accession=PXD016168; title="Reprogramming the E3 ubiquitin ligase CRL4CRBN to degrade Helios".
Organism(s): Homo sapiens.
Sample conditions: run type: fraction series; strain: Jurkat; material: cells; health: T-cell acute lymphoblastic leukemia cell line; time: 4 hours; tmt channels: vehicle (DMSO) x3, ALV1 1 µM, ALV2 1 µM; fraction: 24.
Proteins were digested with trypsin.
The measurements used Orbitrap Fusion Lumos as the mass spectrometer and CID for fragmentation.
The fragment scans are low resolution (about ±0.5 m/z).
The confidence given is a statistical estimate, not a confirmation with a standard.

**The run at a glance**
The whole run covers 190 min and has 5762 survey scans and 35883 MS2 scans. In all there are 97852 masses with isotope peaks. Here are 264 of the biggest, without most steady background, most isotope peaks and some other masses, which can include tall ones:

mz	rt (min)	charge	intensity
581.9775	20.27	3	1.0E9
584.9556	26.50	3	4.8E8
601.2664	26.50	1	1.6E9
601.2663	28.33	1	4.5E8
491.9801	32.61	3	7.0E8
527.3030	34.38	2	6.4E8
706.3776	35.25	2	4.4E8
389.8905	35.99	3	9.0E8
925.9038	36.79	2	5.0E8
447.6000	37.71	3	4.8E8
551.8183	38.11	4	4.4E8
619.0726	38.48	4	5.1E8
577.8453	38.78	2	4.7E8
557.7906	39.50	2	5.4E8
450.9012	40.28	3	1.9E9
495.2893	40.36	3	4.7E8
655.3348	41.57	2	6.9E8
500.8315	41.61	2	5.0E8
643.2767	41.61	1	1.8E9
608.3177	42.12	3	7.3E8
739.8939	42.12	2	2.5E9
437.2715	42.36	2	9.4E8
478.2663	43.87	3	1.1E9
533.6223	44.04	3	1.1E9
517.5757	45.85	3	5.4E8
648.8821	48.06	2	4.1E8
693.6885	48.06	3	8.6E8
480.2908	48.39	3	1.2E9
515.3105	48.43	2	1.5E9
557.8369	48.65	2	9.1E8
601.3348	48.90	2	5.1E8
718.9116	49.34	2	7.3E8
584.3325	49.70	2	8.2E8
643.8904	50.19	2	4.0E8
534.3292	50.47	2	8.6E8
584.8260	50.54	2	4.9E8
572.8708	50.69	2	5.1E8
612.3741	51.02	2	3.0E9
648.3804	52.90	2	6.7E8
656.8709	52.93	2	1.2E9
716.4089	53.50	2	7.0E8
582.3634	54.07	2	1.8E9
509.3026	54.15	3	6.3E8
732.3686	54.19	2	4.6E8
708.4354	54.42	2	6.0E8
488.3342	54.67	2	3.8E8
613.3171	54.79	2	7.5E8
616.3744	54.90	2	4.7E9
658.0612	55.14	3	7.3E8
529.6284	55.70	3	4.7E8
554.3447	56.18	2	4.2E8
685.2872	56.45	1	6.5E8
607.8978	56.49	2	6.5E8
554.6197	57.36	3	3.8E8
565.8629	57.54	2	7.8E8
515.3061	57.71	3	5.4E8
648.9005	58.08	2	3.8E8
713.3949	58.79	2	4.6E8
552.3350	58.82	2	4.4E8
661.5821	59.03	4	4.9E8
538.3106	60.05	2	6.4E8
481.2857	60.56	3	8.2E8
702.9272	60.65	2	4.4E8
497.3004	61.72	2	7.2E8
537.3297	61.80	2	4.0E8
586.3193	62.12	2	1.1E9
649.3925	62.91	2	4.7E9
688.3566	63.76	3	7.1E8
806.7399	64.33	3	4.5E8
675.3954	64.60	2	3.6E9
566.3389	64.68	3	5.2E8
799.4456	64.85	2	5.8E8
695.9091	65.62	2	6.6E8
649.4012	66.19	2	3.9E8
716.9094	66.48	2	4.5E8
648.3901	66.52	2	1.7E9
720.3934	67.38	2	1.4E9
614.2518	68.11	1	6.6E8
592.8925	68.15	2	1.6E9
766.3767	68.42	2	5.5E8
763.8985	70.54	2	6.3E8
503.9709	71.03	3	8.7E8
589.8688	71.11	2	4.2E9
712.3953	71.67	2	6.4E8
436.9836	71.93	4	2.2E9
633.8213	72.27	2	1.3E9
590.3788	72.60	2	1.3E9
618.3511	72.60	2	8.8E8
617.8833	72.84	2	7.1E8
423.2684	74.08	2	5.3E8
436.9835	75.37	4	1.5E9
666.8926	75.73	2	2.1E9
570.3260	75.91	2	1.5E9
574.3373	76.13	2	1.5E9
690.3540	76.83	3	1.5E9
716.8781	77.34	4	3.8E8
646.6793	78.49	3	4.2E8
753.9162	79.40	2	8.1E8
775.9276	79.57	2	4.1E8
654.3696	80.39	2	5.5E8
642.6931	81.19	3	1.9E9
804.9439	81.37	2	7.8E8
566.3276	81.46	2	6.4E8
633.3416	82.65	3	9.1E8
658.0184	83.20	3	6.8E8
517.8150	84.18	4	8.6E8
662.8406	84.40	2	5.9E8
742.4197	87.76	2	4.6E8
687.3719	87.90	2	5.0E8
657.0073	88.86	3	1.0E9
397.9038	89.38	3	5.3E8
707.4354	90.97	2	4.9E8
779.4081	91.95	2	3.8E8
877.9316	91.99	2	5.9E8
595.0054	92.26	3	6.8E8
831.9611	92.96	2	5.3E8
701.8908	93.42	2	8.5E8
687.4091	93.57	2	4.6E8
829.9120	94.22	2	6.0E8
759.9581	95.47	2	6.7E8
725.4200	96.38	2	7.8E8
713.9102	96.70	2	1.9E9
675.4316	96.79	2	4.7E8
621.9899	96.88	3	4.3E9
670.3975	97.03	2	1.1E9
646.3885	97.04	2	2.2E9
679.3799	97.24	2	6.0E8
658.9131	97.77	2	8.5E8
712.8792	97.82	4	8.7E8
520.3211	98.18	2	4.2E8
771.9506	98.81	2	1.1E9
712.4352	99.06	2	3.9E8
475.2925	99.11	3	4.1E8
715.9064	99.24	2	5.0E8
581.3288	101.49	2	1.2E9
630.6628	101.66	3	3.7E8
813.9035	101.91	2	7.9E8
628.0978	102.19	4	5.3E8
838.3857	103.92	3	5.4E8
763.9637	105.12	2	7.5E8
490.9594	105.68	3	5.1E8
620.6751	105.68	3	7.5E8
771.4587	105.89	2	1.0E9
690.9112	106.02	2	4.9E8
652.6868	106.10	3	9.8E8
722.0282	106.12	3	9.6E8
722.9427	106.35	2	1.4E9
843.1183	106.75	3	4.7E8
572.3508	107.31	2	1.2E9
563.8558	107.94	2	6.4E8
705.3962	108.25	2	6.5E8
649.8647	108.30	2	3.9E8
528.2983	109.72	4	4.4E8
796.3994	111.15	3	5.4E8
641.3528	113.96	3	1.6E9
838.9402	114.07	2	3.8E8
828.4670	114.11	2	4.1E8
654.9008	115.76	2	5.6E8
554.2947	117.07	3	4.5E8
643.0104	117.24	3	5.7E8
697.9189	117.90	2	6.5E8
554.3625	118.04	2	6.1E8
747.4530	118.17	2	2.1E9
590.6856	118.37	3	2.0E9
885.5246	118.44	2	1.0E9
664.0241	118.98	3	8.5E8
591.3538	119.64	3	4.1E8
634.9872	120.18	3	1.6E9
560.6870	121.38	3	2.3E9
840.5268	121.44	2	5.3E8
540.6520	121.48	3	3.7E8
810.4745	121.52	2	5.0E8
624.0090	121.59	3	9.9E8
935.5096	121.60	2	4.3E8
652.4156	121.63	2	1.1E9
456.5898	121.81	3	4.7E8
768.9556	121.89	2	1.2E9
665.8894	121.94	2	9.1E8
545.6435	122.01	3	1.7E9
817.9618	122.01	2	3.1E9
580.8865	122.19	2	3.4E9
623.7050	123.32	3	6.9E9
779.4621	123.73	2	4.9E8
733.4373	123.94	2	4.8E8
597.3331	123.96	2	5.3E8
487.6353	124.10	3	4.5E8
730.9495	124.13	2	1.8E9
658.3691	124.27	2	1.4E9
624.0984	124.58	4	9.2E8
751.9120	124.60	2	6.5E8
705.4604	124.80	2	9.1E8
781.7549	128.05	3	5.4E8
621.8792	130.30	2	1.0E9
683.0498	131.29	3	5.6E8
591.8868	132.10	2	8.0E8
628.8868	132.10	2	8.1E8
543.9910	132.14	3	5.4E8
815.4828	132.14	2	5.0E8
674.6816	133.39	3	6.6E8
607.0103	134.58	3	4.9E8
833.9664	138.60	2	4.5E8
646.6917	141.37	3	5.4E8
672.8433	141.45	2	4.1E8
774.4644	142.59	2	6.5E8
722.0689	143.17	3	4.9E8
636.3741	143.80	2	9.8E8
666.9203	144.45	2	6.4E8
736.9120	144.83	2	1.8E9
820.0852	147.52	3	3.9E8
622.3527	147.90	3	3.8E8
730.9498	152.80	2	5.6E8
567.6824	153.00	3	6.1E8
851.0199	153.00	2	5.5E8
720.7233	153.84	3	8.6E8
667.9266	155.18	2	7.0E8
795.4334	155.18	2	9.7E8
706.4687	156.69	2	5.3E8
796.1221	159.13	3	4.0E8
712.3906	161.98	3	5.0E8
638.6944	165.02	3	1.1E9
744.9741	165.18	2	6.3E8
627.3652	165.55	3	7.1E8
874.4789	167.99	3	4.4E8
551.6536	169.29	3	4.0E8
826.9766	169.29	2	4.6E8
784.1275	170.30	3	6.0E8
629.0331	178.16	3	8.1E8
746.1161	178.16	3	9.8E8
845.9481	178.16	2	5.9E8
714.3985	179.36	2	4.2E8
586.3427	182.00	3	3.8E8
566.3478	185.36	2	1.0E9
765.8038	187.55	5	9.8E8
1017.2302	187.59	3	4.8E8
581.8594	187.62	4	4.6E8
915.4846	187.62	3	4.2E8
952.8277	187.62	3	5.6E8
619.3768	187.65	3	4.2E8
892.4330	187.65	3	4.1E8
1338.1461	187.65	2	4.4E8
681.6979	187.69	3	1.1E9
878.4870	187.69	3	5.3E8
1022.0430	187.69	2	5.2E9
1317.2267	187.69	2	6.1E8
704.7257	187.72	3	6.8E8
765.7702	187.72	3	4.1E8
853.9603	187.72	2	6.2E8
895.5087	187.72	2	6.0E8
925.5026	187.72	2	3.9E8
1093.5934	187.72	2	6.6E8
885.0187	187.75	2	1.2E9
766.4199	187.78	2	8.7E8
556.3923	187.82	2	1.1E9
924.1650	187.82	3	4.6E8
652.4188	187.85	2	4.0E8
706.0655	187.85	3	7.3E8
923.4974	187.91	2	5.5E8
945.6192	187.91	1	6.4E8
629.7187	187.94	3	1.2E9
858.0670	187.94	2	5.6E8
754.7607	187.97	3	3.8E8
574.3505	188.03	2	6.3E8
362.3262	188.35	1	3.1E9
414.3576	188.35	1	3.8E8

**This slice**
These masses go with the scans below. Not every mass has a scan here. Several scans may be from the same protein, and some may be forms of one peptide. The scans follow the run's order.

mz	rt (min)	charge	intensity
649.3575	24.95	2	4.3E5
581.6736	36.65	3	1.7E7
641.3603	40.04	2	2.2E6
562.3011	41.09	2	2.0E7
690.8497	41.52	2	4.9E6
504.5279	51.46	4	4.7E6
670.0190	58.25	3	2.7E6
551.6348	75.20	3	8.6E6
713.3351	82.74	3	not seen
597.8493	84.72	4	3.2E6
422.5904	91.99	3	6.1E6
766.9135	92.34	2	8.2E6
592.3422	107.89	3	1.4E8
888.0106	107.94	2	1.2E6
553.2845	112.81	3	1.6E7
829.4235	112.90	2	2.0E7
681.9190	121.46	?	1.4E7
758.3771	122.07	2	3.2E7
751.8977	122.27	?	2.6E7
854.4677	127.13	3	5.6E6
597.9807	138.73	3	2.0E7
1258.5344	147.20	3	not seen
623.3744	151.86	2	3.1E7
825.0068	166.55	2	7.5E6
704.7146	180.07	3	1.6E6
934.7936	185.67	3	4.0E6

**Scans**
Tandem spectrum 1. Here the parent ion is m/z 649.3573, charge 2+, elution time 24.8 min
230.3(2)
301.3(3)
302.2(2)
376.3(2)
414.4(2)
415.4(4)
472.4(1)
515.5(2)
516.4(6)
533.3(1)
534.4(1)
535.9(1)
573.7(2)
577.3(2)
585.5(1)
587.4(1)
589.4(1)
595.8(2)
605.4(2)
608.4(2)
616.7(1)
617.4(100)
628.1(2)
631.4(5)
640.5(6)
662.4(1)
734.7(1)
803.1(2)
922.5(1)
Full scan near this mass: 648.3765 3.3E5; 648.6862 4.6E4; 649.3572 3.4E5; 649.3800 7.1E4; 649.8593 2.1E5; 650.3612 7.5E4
Candidate: [TMT6plex]-SSEEM[Oxidation]IK[TMT6plex]
Probability correct: 0.90
Assignments:
- precursor-H2O 2+, 640.5
- b3-NH3, 516.4

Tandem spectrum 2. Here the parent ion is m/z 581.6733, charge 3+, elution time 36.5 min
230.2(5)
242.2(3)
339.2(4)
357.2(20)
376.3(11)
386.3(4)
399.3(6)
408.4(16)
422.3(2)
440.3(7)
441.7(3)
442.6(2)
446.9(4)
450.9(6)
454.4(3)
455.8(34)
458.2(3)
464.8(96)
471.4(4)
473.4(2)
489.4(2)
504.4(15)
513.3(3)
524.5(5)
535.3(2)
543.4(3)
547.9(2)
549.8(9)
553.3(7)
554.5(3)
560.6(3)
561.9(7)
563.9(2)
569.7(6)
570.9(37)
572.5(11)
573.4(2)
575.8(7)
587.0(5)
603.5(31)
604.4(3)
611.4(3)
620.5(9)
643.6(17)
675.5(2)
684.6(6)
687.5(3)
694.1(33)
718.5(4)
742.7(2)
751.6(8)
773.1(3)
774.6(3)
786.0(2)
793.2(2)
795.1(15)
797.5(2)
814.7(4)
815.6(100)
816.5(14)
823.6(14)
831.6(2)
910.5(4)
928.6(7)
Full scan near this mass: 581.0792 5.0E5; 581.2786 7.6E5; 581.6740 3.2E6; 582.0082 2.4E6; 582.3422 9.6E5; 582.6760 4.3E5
Candidate: [TMT6plex]-NLGPMWPITQK[TMT6plex]
Probability correct: 0.99
Assignments:
- y5, 815.6
- b6 2+, 464.8
- b6-H2O 2+, 455.8
- y5 2+, 408.4
- y2, 504.4
- y5 13C, 816.5
- y1, 376.3
- b9 2+, 620.5
- b6, 928.6
- b2-NH3, 440.3
- y4, 718.5
- b4, 611.4

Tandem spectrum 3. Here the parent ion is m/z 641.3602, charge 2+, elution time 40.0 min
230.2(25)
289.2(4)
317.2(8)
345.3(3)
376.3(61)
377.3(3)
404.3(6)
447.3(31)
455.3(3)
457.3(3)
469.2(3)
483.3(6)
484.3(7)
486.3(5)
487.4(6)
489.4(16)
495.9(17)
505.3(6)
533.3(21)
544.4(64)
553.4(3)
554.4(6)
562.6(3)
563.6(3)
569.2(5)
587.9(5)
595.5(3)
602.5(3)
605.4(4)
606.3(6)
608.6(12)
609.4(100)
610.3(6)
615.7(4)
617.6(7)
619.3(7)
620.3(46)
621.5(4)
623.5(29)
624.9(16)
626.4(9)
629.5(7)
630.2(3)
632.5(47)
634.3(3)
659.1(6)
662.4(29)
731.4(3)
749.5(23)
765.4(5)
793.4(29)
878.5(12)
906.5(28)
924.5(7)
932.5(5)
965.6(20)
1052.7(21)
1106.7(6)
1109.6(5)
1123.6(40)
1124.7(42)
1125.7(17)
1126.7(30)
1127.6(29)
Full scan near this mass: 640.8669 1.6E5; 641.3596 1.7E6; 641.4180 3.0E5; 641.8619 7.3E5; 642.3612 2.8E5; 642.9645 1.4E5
Candidate: [TMT6plex]-SSEEMIK[TMT6plex]
Probability correct: 0.99
Assignments:
- y1 or a2, 376.3
- precursor-H2O 2+, 632.5
- y3, 620.3
- b4, 662.4
- b5, 793.4
- b6, 906.5
- y4, 749.5
- b3, 533.3
- y6, 965.6
- y2, 489.4
- y5, 878.5
- b1, 317.2
- y6 2+, 483.3
- a3, 505.3
- b2, 404.3
- a5, 765.4
- y3 13C, 621.5
- a1, 289.2
- y3-H2O, 602.5
- a4, 634.3
- y4-H2O, 731.4

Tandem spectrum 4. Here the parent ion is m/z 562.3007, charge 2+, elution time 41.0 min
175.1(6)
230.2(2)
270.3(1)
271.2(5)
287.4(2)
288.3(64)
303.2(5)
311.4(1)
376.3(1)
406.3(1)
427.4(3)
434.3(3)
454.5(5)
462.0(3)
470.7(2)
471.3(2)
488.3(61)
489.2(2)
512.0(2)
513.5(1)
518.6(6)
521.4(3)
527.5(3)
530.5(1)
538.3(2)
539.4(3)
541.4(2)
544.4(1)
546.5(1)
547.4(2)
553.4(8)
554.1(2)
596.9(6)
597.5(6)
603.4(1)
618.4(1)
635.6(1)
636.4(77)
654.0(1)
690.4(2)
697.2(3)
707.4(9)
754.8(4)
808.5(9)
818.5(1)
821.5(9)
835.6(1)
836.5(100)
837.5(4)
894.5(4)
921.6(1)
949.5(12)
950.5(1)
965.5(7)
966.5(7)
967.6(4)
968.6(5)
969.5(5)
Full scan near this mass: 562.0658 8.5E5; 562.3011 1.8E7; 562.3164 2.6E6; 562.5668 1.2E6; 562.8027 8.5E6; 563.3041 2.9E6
Candidate: [TMT6plex]-GFSDAEIR
Probability correct: 0.99
Assignments:
- b6, 836.5
- b4, 636.4
- y2, 288.3
- y4, 488.3
- b7, 949.5
- a6, 808.5
- b5, 707.4
- precursor-H2O 2+, 553.4
- y1, 175.1
- y2-NH3, 271.2
- b3, 521.4
- b2, 434.3
- y4 13C, 489.2
- y6, 690.4
- b7 13C, 950.5

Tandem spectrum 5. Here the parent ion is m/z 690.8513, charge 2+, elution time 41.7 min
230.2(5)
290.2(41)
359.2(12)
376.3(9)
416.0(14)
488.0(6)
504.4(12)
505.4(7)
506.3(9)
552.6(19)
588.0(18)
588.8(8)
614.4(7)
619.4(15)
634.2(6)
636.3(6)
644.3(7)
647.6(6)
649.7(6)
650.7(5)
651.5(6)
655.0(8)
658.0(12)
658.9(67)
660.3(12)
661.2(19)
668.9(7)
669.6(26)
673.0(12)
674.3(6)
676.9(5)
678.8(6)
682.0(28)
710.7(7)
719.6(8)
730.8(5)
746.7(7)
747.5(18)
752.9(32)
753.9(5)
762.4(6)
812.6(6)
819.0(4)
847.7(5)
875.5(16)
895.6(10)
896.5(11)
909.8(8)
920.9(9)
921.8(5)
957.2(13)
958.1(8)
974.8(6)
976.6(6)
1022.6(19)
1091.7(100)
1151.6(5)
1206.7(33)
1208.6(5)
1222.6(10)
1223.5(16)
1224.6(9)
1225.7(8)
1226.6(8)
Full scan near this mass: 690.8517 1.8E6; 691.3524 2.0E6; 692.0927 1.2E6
Candidate: [TMT6plex]-EFLQQTDDR
Probability correct: 0.99
Assignments:
- b7, 1091.7
- y2, 290.2
- b8, 1206.7
- precursor-H2O 2+, 682.0
- y8, 1022.6
- b4, 747.5
- y7 or b5, 875.5
- b3, 619.4
- b1, 359.2
- y4 or b2, 506.3
- b6, 976.6
- y6, 762.4
- y5, 634.2

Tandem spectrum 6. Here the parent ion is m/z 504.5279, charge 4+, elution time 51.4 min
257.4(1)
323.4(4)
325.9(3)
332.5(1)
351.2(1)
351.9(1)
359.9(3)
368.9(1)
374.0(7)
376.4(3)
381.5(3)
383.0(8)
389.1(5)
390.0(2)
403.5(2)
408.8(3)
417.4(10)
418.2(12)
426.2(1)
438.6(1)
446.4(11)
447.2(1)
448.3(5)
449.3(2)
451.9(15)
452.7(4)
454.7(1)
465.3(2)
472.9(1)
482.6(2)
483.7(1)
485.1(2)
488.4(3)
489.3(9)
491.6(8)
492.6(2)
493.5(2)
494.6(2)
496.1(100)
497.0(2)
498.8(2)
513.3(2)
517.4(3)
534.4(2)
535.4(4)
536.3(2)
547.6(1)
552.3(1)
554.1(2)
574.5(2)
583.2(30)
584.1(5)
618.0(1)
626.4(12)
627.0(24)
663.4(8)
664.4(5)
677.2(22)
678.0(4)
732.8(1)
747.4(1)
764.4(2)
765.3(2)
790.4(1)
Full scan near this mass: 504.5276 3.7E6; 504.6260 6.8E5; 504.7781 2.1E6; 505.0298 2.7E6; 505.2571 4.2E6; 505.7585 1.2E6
Candidate: [TMT6plex]-AFSQTSC[Carbamidomethyl]LIQHHK[TMT6plex]
Probability correct: 0.99
Assignments:
- y7 2+, 583.2
- y9 2+, 677.2
- y9 3+, 451.9
- y8 2+, 626.4
- y8 3+, 418.2
- y5 2+, 446.4
- b6-H2O 2+, 417.4
- b5 2+, 383.0
- b4, 663.4
- b4 13C, 664.4
- b2, 448.3
- b3, 535.4
- y1, 376.4
- y2, 513.3
- b2 13C, 449.3

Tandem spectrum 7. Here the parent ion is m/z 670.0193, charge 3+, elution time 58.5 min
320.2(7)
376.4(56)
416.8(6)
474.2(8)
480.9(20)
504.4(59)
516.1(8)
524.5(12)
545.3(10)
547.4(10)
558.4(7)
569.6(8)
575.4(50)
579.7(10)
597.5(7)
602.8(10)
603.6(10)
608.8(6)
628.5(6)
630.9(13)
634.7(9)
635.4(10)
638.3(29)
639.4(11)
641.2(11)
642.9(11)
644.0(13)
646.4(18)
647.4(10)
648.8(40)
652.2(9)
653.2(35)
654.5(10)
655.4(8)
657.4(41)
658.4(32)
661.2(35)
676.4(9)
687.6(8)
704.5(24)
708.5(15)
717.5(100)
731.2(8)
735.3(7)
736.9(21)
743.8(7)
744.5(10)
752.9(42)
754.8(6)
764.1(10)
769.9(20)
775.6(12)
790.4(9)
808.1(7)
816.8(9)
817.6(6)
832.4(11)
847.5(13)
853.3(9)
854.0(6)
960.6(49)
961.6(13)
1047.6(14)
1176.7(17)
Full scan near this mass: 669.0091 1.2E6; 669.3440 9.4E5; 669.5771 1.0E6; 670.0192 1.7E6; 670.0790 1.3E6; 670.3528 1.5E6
Candidate: [TMT6plex]-SMVENGLSEQEAQK[TMT6plex]
Probability correct: 0.99
Assignments:
- b11 2+, 717.5
- y2, 504.4
- y1, 376.4
- y3, 575.4
- b7, 960.6
- b12 2+, 752.9
- b10 2+, 653.2
- y4, 704.5
- b7 2+, 480.9
- b9, 1176.7
- b11-H2O 2+, 708.5
- b8, 1047.6
- y6, 961.6
- b10-H2O 2+, 644.0
- b6, 847.5
- b8 2+, 524.5
- y5, 832.4
- b3, 547.4
- b13 2+, 816.8
- b5, 790.4
- b4, 676.4
- b13-H2O 2+, 808.1
- y3-NH3, 558.4
- y5 2+, 416.8

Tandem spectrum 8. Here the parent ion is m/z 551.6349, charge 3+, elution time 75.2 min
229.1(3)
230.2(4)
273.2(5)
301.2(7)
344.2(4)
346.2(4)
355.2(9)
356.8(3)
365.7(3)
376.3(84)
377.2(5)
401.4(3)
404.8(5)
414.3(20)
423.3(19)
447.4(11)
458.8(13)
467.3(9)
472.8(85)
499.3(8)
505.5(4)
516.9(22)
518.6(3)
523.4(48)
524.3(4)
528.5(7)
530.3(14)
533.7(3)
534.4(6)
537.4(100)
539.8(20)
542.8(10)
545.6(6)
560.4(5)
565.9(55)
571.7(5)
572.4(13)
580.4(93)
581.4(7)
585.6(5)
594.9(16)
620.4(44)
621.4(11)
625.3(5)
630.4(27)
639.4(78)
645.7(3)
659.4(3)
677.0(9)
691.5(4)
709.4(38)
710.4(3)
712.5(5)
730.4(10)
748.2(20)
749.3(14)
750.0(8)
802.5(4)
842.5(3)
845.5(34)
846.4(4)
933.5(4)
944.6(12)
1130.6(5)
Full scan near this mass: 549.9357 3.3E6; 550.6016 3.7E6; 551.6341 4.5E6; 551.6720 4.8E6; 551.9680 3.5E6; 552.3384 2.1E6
Candidate: [TMT6plex]-DVQSADVEGFK[TMT6plex]
Probability correct: 0.99
Assignments:
- b8 2+, 537.4
- y3, 580.4
- b7 2+, 472.8
- y1, 376.3
- b10 2+, 639.4
- b9 2+, 565.9
- y2, 523.4
- y4, 709.4
- b6, 845.5
- b10-H2O 2+, 630.4
- b6-H2O 2+, 414.3
- b6 2+, 423.3
- b3, 572.4
- b7, 944.6
- b5, 730.4
- y4 2+, 355.2
- y3 13C, 581.4
- y5 2+, 404.8
- b9, 1130.6
- b5-H2O, 712.5
- y1 13C, 377.2
- y2 13C, 524.3
- y4-H2O, 691.5
- b6 13C, 846.4
- y2-H2O, 505.5
- b5 2+, 365.7
- b4, 659.4
- y4 13C, 710.4
- b5-H2O 2+, 356.8

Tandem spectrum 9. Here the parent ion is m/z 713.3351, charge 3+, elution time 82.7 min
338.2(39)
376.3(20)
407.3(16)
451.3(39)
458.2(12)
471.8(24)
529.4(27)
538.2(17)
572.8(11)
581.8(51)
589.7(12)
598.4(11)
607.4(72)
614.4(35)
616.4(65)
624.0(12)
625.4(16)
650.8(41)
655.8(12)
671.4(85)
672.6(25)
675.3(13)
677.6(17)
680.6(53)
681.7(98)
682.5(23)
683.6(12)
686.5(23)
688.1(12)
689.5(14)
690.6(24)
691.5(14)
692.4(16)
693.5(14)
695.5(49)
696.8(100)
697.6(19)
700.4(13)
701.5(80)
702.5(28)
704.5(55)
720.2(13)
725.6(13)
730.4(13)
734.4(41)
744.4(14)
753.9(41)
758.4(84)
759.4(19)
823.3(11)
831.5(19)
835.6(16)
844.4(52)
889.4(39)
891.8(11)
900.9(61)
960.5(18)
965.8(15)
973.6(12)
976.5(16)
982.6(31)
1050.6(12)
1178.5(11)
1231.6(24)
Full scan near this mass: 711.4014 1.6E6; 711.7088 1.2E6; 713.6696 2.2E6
Candidate: [TMT6plex]-EVSANTEDSSMSGYLYR
Probability correct: 0.99
Assignments:
- y5, 671.4
- y6, 758.4
- b4, 616.4
- b15 2+, 900.9
- b14 2+, 844.4
- b9 2+, 581.8
- b12 2+, 734.4
- b13-H2O 2+, 753.9
- y3, 451.3
- y2, 338.2
- y7, 889.4
- y4, 614.4
- b16 2+, 982.6
- b8-H2O 2+, 529.4
- b10-H2O, 1231.6
- b6, 831.5
- y6 13C, 759.4
- b7, 960.5
- y8, 976.5
- b10 2+, 625.4
- b14-H2O 2+, 835.6
- b5, 730.4
- b2, 458.2
- y10 2+, 589.7
- b16-H2O 2+, 973.6
- y10, 1178.5
- b9-H2O 2+, 572.8
- b4-H2O, 598.4

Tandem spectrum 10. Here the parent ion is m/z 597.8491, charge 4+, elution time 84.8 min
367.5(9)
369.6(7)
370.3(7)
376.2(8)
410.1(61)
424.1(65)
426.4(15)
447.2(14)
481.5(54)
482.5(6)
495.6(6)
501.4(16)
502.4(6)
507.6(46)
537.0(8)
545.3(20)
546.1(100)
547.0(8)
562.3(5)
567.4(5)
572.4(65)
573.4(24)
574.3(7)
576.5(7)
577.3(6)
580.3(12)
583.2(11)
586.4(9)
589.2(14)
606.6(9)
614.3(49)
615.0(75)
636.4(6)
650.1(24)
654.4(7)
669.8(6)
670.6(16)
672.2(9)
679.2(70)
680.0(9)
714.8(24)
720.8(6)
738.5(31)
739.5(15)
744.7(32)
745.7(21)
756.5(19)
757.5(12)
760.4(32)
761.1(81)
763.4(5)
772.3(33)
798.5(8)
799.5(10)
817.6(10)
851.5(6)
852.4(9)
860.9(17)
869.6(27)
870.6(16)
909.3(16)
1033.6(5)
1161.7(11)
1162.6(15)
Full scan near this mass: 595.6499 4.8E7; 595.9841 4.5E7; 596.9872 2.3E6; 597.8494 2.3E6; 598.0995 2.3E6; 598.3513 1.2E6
Candidate: [TMT6plex]-SALAPSIYEHEDIK[TMT6plex]K[TMT6plex]
Probability correct: 0.99
Assignments:
- y5 2+, 546.1
- y7 2+, 679.2
- b4, 572.4
- y3 2+, 424.1
- y4 2+, 481.5
- y6 2+, 614.3
- y8 3+, 507.6
- b12 2+, 772.3
- y8 2+, 760.4
- b6-H2O, 738.5
- b7, 869.6
- b4 13C, 573.4
- b11 2+, 714.8
- b10 2+, 650.1
- y9 3+, 545.3
- b6, 756.5
- y10 2+, 860.9
- b3, 501.4
- y11 2+, 909.3
- b7 13C, 870.6
- b6-H2O 13C, 739.5
- b7-H2O 2+, 426.4
- b9, 1161.7
- y11 3+, 606.6
- y2 2+, 367.5
- y1, 376.2
- b2-H2O, 370.3
- b3 13C, 502.4

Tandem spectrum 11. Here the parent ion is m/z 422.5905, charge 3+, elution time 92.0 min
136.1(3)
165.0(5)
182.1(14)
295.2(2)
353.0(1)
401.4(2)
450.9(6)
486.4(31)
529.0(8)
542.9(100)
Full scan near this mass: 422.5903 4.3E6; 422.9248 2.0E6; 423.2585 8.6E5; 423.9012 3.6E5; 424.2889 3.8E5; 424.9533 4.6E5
Candidate: [TMT6plex]-LAHHLVALY
Probability correct: 0.99
Assignments:
- b8 2+, 542.9
- b7 2+, 486.4
- y1, 182.1
- b6 2+, 450.9
- y1-NH3, 165.0
- Y immonium, 136.1
- y2, 295.2

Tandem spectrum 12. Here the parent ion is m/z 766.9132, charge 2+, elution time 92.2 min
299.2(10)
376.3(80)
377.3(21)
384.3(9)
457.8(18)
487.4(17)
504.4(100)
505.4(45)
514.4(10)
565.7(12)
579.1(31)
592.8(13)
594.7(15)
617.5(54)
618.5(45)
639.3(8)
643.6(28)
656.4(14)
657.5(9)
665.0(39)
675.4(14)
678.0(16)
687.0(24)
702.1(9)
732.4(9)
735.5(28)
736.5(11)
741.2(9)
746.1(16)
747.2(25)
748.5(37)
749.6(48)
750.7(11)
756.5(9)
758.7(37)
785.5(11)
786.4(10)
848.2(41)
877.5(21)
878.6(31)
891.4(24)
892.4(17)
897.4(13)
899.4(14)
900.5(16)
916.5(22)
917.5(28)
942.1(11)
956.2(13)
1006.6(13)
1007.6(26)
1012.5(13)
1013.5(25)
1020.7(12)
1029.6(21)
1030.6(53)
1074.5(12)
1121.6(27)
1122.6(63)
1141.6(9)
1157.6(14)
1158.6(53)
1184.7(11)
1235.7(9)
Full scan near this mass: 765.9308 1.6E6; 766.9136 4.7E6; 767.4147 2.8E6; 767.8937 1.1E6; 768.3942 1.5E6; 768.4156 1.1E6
Candidate: LANIDEEMLQK[TMT6plex]
Probability correct: 0.99
Assignments:
- y2, 504.4
- y1, 376.3
- y3, 617.5
- y2 13C, 505.4
- y4, 748.5
- y7, 1121.6
- b8, 916.5
- b9, 1029.6
- y5, 877.5
- y1 13C, 377.3
- y2-NH3, 487.4
- b6, 656.4
- b8-NH3, 899.4
- b10, 1157.6
- b9-NH3, 1012.5
- y6, 1006.6
- b7, 785.5
- b3, 299.2
- a4, 384.3
- b6-NH3, 639.3

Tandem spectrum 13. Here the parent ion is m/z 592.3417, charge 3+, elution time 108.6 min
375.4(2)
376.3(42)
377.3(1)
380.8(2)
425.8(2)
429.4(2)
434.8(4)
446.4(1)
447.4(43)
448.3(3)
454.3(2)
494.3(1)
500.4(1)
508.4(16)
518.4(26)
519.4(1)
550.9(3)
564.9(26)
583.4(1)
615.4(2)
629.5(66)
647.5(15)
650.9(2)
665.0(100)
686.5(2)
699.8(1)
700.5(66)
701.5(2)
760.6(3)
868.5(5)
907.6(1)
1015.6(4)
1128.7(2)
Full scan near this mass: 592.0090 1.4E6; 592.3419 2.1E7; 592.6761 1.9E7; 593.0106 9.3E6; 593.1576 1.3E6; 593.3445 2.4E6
Candidate: [TMT6plex]-HISDSVFLEAAK[TMT6plex]
Probability correct: 0.99
Assignments:
- b10 2+, 665.0
- b11 2+, 700.5
- b9 2+, 629.5
- y2, 447.4
- y1, 376.3
- b8 2+, 564.9
- y3, 518.4
- b7 2+, 508.4
- y4, 647.5
- b6, 868.5
- b6 2+, 434.8
- b7, 1015.6
- y2 13C, 448.3
- y5, 760.6
- y2-H2O, 429.4
- y6 2+, 454.3
- y5 2+, 380.8
- b8, 1128.7
- y6, 907.6
- y1 13C, 377.3
- y3 13C, 519.4

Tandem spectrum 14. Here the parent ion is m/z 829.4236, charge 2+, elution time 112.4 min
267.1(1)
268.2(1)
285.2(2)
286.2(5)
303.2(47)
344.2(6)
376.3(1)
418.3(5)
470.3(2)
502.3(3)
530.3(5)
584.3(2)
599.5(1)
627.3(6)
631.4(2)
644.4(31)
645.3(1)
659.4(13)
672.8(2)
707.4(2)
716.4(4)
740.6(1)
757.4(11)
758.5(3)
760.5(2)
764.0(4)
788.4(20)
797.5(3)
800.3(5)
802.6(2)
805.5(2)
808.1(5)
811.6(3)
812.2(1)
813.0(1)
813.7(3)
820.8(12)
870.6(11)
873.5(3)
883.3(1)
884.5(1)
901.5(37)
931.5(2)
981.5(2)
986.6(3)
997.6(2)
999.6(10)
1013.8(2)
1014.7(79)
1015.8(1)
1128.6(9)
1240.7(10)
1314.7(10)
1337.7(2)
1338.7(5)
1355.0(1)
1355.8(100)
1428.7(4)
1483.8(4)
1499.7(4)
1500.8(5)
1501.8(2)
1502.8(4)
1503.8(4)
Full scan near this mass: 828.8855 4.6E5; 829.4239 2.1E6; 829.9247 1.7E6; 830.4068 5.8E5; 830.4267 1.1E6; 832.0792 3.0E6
Candidate: [TMT6plex]-NWEEIIPEDQR
Probability correct: 0.99
Assignments:
- b9, 1355.8
- b6, 1014.7
- y2, 303.2
- b5, 901.5
- y5, 644.4
- b4, 788.4
- b3, 659.4
- precursor-H2O 2+, 820.8
- y7, 870.6
- y6, 757.4
- b8, 1240.7
- y10, 1314.7
- y8, 999.6
- y9, 1128.6
- b1, 344.2
- y5-NH3, 627.3
- y3, 418.3
- y2-NH3, 286.2
- b9-NH3, 1338.7
- b10, 1483.8
- y6 13C, 758.5
- a2, 502.3
- a6, 986.6
- a5, 873.5
- y2-H2O, 285.2
- a4, 760.5
- b6-NH3, 997.6
- a3, 631.4
- y8-H2O, 981.5
- b9-H2O, 1337.7
- y5 13C, 645.3
- b6 13C, 1015.8

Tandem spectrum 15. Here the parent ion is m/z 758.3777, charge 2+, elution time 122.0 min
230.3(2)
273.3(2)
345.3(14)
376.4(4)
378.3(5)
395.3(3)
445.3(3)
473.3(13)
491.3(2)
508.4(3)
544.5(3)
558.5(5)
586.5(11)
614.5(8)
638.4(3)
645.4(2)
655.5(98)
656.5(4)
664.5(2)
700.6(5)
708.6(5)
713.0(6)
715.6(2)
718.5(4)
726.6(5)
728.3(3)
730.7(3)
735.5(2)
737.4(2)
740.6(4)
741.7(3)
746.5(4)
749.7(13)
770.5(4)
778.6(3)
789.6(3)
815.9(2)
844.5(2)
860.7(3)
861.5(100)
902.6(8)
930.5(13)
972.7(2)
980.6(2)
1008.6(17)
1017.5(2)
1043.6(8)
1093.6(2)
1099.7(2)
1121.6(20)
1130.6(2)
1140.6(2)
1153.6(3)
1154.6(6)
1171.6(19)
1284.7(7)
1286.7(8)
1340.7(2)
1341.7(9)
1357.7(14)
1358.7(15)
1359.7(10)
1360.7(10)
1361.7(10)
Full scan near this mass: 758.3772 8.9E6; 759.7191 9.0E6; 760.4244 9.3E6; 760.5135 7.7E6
Candidate: [TMT6plex]-DQIC[Carbamidomethyl]DFLYGR
Probability correct: 0.99
Assignments:
- b5, 861.5
- y5, 655.5
- b7, 1121.6
- y9, 1171.6
- b6, 1008.6
- b1, 345.3
- precursor-H2O 2+, 749.7
- b2, 473.3
- y7, 930.5
- b3 or y9 2+, 586.5
- b9, 1341.7
- y8, 1043.6
- b8, 1284.7
- y9-NH3, 1154.6
- a3, 558.5
- y3-NH3, 378.3
- a4, 718.5
- y6, 770.5
- b4, 746.5
- y5 13C, 656.5
- y4, 508.4
- y3, 395.3
- a2, 445.3
- y9-H2O, 1153.6
- y5-NH3, 638.4
- y4-NH3, 491.3
- a7, 1093.6
- a6, 980.6
- b5-NH3, 844.5

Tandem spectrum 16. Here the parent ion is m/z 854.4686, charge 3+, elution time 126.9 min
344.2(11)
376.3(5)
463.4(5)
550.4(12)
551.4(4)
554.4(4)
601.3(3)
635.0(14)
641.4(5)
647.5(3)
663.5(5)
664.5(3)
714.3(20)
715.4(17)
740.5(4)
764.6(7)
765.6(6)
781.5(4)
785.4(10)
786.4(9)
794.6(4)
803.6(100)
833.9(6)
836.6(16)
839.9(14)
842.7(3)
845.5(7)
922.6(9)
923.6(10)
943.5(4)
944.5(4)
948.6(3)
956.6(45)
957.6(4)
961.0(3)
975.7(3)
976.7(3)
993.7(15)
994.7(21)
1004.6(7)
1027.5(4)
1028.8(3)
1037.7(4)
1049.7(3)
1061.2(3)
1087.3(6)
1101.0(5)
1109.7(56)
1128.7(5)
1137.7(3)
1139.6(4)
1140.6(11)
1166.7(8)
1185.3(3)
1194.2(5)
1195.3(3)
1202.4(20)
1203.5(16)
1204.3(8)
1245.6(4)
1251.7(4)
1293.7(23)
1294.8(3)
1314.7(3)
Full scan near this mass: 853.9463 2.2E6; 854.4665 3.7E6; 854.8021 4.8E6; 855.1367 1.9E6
Candidate: [TMT6plex]-NPISVTDVGRPFTSGQTSVTLR
Probability correct: 0.99
Assignments:
- y15 2+, 803.6
- y21 2+, 1109.7
- b7, 956.6
- y12, 1293.7
- b10 2+, 635.0
- b1, 344.2
- y19 2+, 1004.6
- b19 2+, 1087.3
- b4, 641.4
- b21 2+, 1194.2
- b16 2+, 943.5
- b3, 554.4
- b7 13C, 957.6
- b5, 740.5
- b10-NH3, 1251.7
- y10, 1049.7
- y12 13C, 1294.8
- b20 2+, 1137.7
- y9, 948.6
- y20 2+, 1061.2
- y18 2+, 961.0
- y12 2+, 647.5

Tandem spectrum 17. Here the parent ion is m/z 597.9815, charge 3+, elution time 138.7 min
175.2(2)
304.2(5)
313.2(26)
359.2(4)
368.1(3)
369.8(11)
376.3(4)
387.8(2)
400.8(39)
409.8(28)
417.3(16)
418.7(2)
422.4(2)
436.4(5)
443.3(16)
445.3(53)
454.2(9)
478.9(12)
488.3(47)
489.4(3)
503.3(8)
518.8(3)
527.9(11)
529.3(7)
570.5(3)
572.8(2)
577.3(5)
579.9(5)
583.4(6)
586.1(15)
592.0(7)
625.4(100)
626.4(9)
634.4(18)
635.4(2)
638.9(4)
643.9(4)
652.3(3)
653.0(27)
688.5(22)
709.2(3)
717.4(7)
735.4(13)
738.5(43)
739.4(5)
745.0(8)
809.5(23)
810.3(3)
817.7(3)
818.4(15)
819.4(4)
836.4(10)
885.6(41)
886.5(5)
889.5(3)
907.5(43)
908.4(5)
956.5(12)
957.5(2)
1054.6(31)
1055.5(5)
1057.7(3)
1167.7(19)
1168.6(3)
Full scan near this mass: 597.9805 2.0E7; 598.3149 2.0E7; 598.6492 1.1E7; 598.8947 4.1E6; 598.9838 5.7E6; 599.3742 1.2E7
Candidate: [TMT6plex]-ESGMTTAFIHALER
Probability correct: 0.99
Assignments:
- y5, 625.4
- b7-H2O 2+, 445.3
- y4, 488.3
- b7, 907.5
- y6, 738.5
- y7, 885.6
- b8, 1054.6
- b10 2+, 653.0
- y5 2+, 313.2
- b13 2+, 809.5
- b11 2+, 688.5
- b9, 1167.7
- b4, 634.4
- y7 2+, 443.3
- y3, 417.3
- b6-H2O, 818.4
- b5, 735.4
- y8, 956.5
- y8 2+ or y13 3+, 478.9
- b8 2+, 527.9
- y6 2+, 369.8
- b6, 836.4
- b7 2+, 454.2
- y5 13C, 626.4
- b12 2+, 745.0
- b3, 503.3
- y9 2+, 529.3
- b7 13C, 908.4
- y7 13C, 886.5
- y10 2+, 579.9
- y2, 304.2
- y6 13C, 739.4
- b8 13C, 1055.5
- b10-H2O 2+, 643.9
- b1, 359.2
- b6-H2O 13C, 819.4
- y9, 1057.7
- y4 13C, 489.4
- b8-H2O 2+, 518.8
- b7-H2O, 889.5
- b9 13C, 1168.6
- y8 13C, 957.5
- b4 13C, 635.4
- y1, 175.2

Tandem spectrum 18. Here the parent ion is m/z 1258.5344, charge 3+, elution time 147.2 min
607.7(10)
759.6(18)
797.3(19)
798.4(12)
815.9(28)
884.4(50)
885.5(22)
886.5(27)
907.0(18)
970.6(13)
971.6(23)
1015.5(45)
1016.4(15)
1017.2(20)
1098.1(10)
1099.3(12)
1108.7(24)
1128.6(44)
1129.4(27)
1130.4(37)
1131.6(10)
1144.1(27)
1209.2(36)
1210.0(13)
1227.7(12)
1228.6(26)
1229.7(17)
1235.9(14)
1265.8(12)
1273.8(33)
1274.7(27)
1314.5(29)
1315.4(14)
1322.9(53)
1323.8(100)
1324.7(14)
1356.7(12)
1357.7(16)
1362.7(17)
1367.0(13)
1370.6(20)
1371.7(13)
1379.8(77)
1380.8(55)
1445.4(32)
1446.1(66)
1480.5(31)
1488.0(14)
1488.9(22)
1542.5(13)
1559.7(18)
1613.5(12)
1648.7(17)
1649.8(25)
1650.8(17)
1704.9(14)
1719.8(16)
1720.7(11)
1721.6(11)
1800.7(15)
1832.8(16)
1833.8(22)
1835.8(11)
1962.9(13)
Candidate: [TMT6plex]-SDHGSSQN[Deamidated]TSMSSIYQNC[Carbamidomethyl]AMEVLMSSC[Carbamidomethyl]SQC[Carbamidomethyl]R with an M+1 precursor
Probability correct: 0.60
Alternatives: [TMT6plex]-SDHGSSQ[Deamidated]NTSMSSIYQNC[Carbamidomethyl]AMEVLMSSC[Carbamidomethyl]SQC[Carbamidomethyl]R with an M+1 precursor (0.10); [TMT6plex]-SDHGSSQNTSMSSIYQN[Deamidated]C[Carbamidomethyl]AMEVLMSSC[Carbamidomethyl]SQC[Carbamidomethyl]R with an M+1 precursor (0.10)
Assignments, assuming the first:
- b23 2+, 1379.8
- b22 2+, 1322.9
- y7, 884.4
- y8, 1015.5
- y9, 1128.6
- b20 2+, 1209.2
- b21 2+, 1273.8
- b24 2+, 1445.4
- y9 13C, 1129.4
- b14, 1649.8
- y15 13C, 1833.8
- b25 2+, 1488.9
- y7 13C, 885.5
- b23-H2O 2+, 1370.6
- y6, 797.3
- b15 2+, 907.0
- b14 13C, 1650.8
- b11, 1362.7
- b29 2+ or y30-H2O 2+, 1719.8
- y15, 1832.8
- y8 13C, 1016.4
- y11, 1356.7
- y10, 1227.7
- y6 13C, 798.4

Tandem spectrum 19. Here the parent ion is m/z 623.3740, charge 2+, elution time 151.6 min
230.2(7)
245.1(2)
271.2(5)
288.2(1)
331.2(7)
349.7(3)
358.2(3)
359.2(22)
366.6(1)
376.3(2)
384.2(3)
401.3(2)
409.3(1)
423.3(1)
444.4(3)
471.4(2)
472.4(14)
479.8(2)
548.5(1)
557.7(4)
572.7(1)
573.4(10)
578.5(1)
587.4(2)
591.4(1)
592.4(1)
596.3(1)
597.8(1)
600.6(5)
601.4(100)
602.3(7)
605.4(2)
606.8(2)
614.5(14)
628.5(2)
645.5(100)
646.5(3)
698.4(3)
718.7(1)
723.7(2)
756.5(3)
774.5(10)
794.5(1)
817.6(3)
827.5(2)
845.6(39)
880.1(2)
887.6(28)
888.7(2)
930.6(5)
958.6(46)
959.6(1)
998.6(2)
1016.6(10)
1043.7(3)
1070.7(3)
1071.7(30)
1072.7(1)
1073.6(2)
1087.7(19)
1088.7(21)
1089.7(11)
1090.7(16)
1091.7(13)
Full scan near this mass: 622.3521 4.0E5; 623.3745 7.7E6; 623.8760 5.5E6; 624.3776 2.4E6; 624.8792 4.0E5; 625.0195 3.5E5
Candidate: [TMT6plex]-ELEPFLLR
Probability correct: 0.99
Assignments:
- b3, 601.4
- y5, 645.5
- b6, 958.6
- b5, 845.6
- b7, 1071.7
- y7, 887.6
- b1, 359.2
- b2, 472.4
- precursor-H2O 2+, 614.5
- y6, 774.5
- a3, 573.4
- a1, 331.2
- b3 13C, 602.3
- y2-NH3, 271.2
- a6, 930.6
- y5 13C, 646.5
- y3-NH3, 384.2
- a5, 817.6
- b4, 698.4
- y6-H2O, 756.5
- a7, 1043.7
- y7 13C, 888.7
- b6 13C, 959.6
- b7 13C, 1072.7

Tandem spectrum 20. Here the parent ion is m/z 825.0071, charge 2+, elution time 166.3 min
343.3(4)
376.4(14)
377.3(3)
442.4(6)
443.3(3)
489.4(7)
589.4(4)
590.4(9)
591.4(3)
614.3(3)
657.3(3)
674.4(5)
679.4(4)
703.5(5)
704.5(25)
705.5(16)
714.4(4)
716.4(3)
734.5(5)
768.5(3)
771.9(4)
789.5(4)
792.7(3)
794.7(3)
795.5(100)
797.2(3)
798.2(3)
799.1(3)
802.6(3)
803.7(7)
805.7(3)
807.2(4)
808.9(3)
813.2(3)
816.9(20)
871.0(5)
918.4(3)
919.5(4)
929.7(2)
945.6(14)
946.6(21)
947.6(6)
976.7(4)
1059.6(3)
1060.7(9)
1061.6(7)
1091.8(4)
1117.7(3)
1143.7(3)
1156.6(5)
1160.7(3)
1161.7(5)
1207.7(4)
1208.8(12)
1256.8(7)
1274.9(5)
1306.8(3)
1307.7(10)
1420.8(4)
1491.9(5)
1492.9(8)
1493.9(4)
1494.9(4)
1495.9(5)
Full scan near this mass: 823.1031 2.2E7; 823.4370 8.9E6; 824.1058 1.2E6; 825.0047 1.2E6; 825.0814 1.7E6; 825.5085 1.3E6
Candidate: [TMT6plex]-LVFDNQLTIK[TMT6plex]
Probability correct: 0.99
Assignments:
- b4, 704.5
- b6, 946.6
- precursor-NH3 2+, 816.9
- y1, 376.4
- y6, 945.6
- y3, 590.4
- y7, 1060.7
- y7 13C, 1061.6
- y2, 489.4
- b2, 442.4
- b6 13C, 947.6
- y4, 703.5
- y8, 1207.7
- b1, 343.3
- b3, 589.4
- b8, 1160.7
- b8-NH3, 1143.7
- y9, 1306.8
- b7, 1059.6
- y3 13C, 591.4
- y1 13C, 377.3
- b2 13C, 443.3

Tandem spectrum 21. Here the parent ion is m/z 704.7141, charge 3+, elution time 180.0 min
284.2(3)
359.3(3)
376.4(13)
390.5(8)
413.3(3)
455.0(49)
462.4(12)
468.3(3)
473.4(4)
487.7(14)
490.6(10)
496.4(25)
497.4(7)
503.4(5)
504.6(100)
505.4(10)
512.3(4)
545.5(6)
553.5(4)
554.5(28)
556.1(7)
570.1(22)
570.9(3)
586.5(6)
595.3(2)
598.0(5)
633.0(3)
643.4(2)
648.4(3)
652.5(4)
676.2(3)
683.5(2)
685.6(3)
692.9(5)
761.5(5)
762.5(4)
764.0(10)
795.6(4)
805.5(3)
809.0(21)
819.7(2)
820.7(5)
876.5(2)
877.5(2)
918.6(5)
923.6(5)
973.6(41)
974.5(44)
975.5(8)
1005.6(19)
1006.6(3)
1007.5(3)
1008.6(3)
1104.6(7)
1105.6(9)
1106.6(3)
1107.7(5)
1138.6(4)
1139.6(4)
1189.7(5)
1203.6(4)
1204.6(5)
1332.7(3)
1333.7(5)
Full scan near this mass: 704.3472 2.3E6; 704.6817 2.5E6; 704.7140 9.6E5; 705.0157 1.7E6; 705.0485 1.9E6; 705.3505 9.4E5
Candidate: [TMT6plex]-IEFADLSPSPSSFEK[TMT6plex]
Probability correct: 0.99
Assignments:
- y8 2+, 554.5
- b7, 1005.6
- y1, 376.4
- y6 2+, 462.4
- b6, 918.6
- b7 2+, 503.4
- y6, 923.6
- y9 2+, 598.0
- b9, 1189.7
- y8, 1107.7
- y3, 652.5
- b7 13C, 1006.6
- b5, 805.5
- y1-NH3, 359.3

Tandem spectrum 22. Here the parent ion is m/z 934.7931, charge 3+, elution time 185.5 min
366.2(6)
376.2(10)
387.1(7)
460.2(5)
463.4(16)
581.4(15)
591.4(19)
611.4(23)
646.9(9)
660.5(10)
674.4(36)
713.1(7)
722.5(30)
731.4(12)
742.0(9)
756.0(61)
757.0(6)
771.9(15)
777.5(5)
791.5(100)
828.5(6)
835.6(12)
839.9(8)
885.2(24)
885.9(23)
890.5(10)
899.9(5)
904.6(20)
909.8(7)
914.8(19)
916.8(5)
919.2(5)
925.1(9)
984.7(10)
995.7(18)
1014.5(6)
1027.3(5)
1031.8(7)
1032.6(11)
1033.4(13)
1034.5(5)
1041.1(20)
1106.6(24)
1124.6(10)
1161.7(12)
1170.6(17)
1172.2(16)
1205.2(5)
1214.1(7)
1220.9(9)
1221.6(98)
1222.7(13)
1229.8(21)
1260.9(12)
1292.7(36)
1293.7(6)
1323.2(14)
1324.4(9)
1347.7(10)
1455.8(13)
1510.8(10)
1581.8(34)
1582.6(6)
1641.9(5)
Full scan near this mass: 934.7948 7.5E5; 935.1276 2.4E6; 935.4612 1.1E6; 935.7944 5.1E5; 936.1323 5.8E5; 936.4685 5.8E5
Candidate: [TMT6plex]-DDRDSPVFWYAPEC[Carbamidomethyl]LMQSK[TMT6plex]
Probability correct: 0.99
Assignments:
- b11 2+, 791.5
- y8, 1221.6
- b10 2+, 756.0
- b9 2+, 674.4
- y9, 1292.7
- b11, 1581.8
- y4, 722.5
- b16 2+ or y7-H2O, 1106.6
- y8 2+, 611.4
- y12-H2O 2+, 885.9
- y18 2+, 1229.8
- b15 2+, 1041.1
- b13 2+, 904.6
- y3, 591.4
- y6, 995.7
- b17 2+, 1170.6
- y2, 463.4
- y17 2+, 1172.2
- b8 2+, 581.4
- y8 13C, 1222.7
- y10, 1455.8
- y5, 835.6
- b8 or b17-H2O 2+, 1161.7
- b4, 731.4
- b10, 1510.8
- b14 2+, 984.7
- y1, 376.2
- y7, 1124.6
- b9, 1347.7
- y9 2+, 646.9
- y18-H2O 2+, 1220.9
- b12 2+, 839.9
- b18 2+, 1214.1
- y9 13C, 1293.7
- b11 13C, 1582.6
- b4 2+, 366.2
- b7, 1014.5
- y11, 1641.9
- b2, 460.2
- b18-H2O 2+, 1205.2

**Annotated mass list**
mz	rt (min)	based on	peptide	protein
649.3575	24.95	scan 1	[TMT6plex]-SSEEM[Oxidation]IK[TMT6plex]	SYNRG
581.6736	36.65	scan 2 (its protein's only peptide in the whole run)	[TMT6plex]-NLGPMWPITQK[TMT6plex]	CHST15 (rests on one peptide)
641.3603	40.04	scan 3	[TMT6plex]-SSEEMIK[TMT6plex]	SYNRG
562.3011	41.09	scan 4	[TMT6plex]-GFSDAEIR	CHD1
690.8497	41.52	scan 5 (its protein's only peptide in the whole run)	[TMT6plex]-EFLQQTDDR	TRAF7 (rests on one peptide)
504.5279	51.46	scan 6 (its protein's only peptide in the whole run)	[TMT6plex]-AFSQTSC[Carbamidomethyl]LIQHHK[TMT6plex]	ZNF655 (rests on one peptide)
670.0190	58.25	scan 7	[TMT6plex]-SMVENGLSEQEAQK[TMT6plex]	ME2
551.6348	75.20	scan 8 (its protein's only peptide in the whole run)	[TMT6plex]-DVQSADVEGFK[TMT6plex]	TUBD1 (rests on one peptide)
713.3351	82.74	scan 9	[TMT6plex]-EVSANTEDSSMSGYLYR	FGD6
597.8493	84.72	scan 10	[TMT6plex]-SALAPSIYEHEDIK[TMT6plex]K[TMT6plex]	MCM4
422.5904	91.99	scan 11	[TMT6plex]-LAHHLVALY	MCM4
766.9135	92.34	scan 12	LANIDEEMLQK[TMT6plex]	RARS1
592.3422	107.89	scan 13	[TMT6plex]-HISDSVFLEAAK[TMT6plex]	ME2
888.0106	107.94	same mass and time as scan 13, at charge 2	[TMT6plex]-HISDSVFLEAAK[TMT6plex]	ME2
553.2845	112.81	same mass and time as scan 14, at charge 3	[TMT6plex]-NWEEIIPEDQR	CHD1
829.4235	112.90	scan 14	[TMT6plex]-NWEEIIPEDQR	CHD1
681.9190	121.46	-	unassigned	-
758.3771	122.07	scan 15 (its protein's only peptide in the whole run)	[TMT6plex]-DQIC[Carbamidomethyl]DFLYGR	RECQL4 (rests on one peptide)
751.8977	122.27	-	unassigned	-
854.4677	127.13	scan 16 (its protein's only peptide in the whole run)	[TMT6plex]-NPISVTDVGRPFTSGQTSVTLR	ZNF264 (rests on one peptide)
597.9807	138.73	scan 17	[TMT6plex]-ESGMTTAFIHALER	DENND4C
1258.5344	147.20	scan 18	[TMT6plex]-SDHGSSQN[Deamidated]TSMSSIYQNC[Carbamidomethyl]AMEVLMSSC[Carbamidomethyl]SQC[Carbamidomethyl]R with an M+1 precursor (uncertain)	DENND4C, if the peptide is right
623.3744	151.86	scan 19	[TMT6plex]-ELEPFLLR	CHD1
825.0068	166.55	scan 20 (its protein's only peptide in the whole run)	[TMT6plex]-LVFDNQLTIK[TMT6plex]	CDC6 (rests on one peptide)
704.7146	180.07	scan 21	[TMT6plex]-IEFADLSPSPSSFEK[TMT6plex]	FGD6
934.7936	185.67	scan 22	[TMT6plex]-DDRDSPVFWYAPEC[Carbamidomethyl]LMQSK[TMT6plex]	JAK1

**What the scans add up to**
- Scans 4, 14 and 19: 3 peptides of Chromodomain-helicase-DNA-binding protein 1 (CHD1, O14646). These scans cover residues 689-696, 1042-1052 and 1125-1132 of its 1710 residues.
- Scans 7 and 13: 2 peptides of NAD-dependent malic enzyme, mitochondrial (ME2, P23368). These scans cover residues 326-339 and 485-496 of its 584 residues.
- Scans 9 and 21: 2 peptides of FYVE, RhoGEF and PH domain-containing protein 6 (FGD6, Q6ZV73). These scans cover residues 220-234 and 1326-1342 of its 1430 residues.
- Scans 10 and 11: 2 peptides of DNA replication licensing factor MCM4 (MCM4, P33991). These scans cover residues 464-478 and 662-670 of its 863 residues.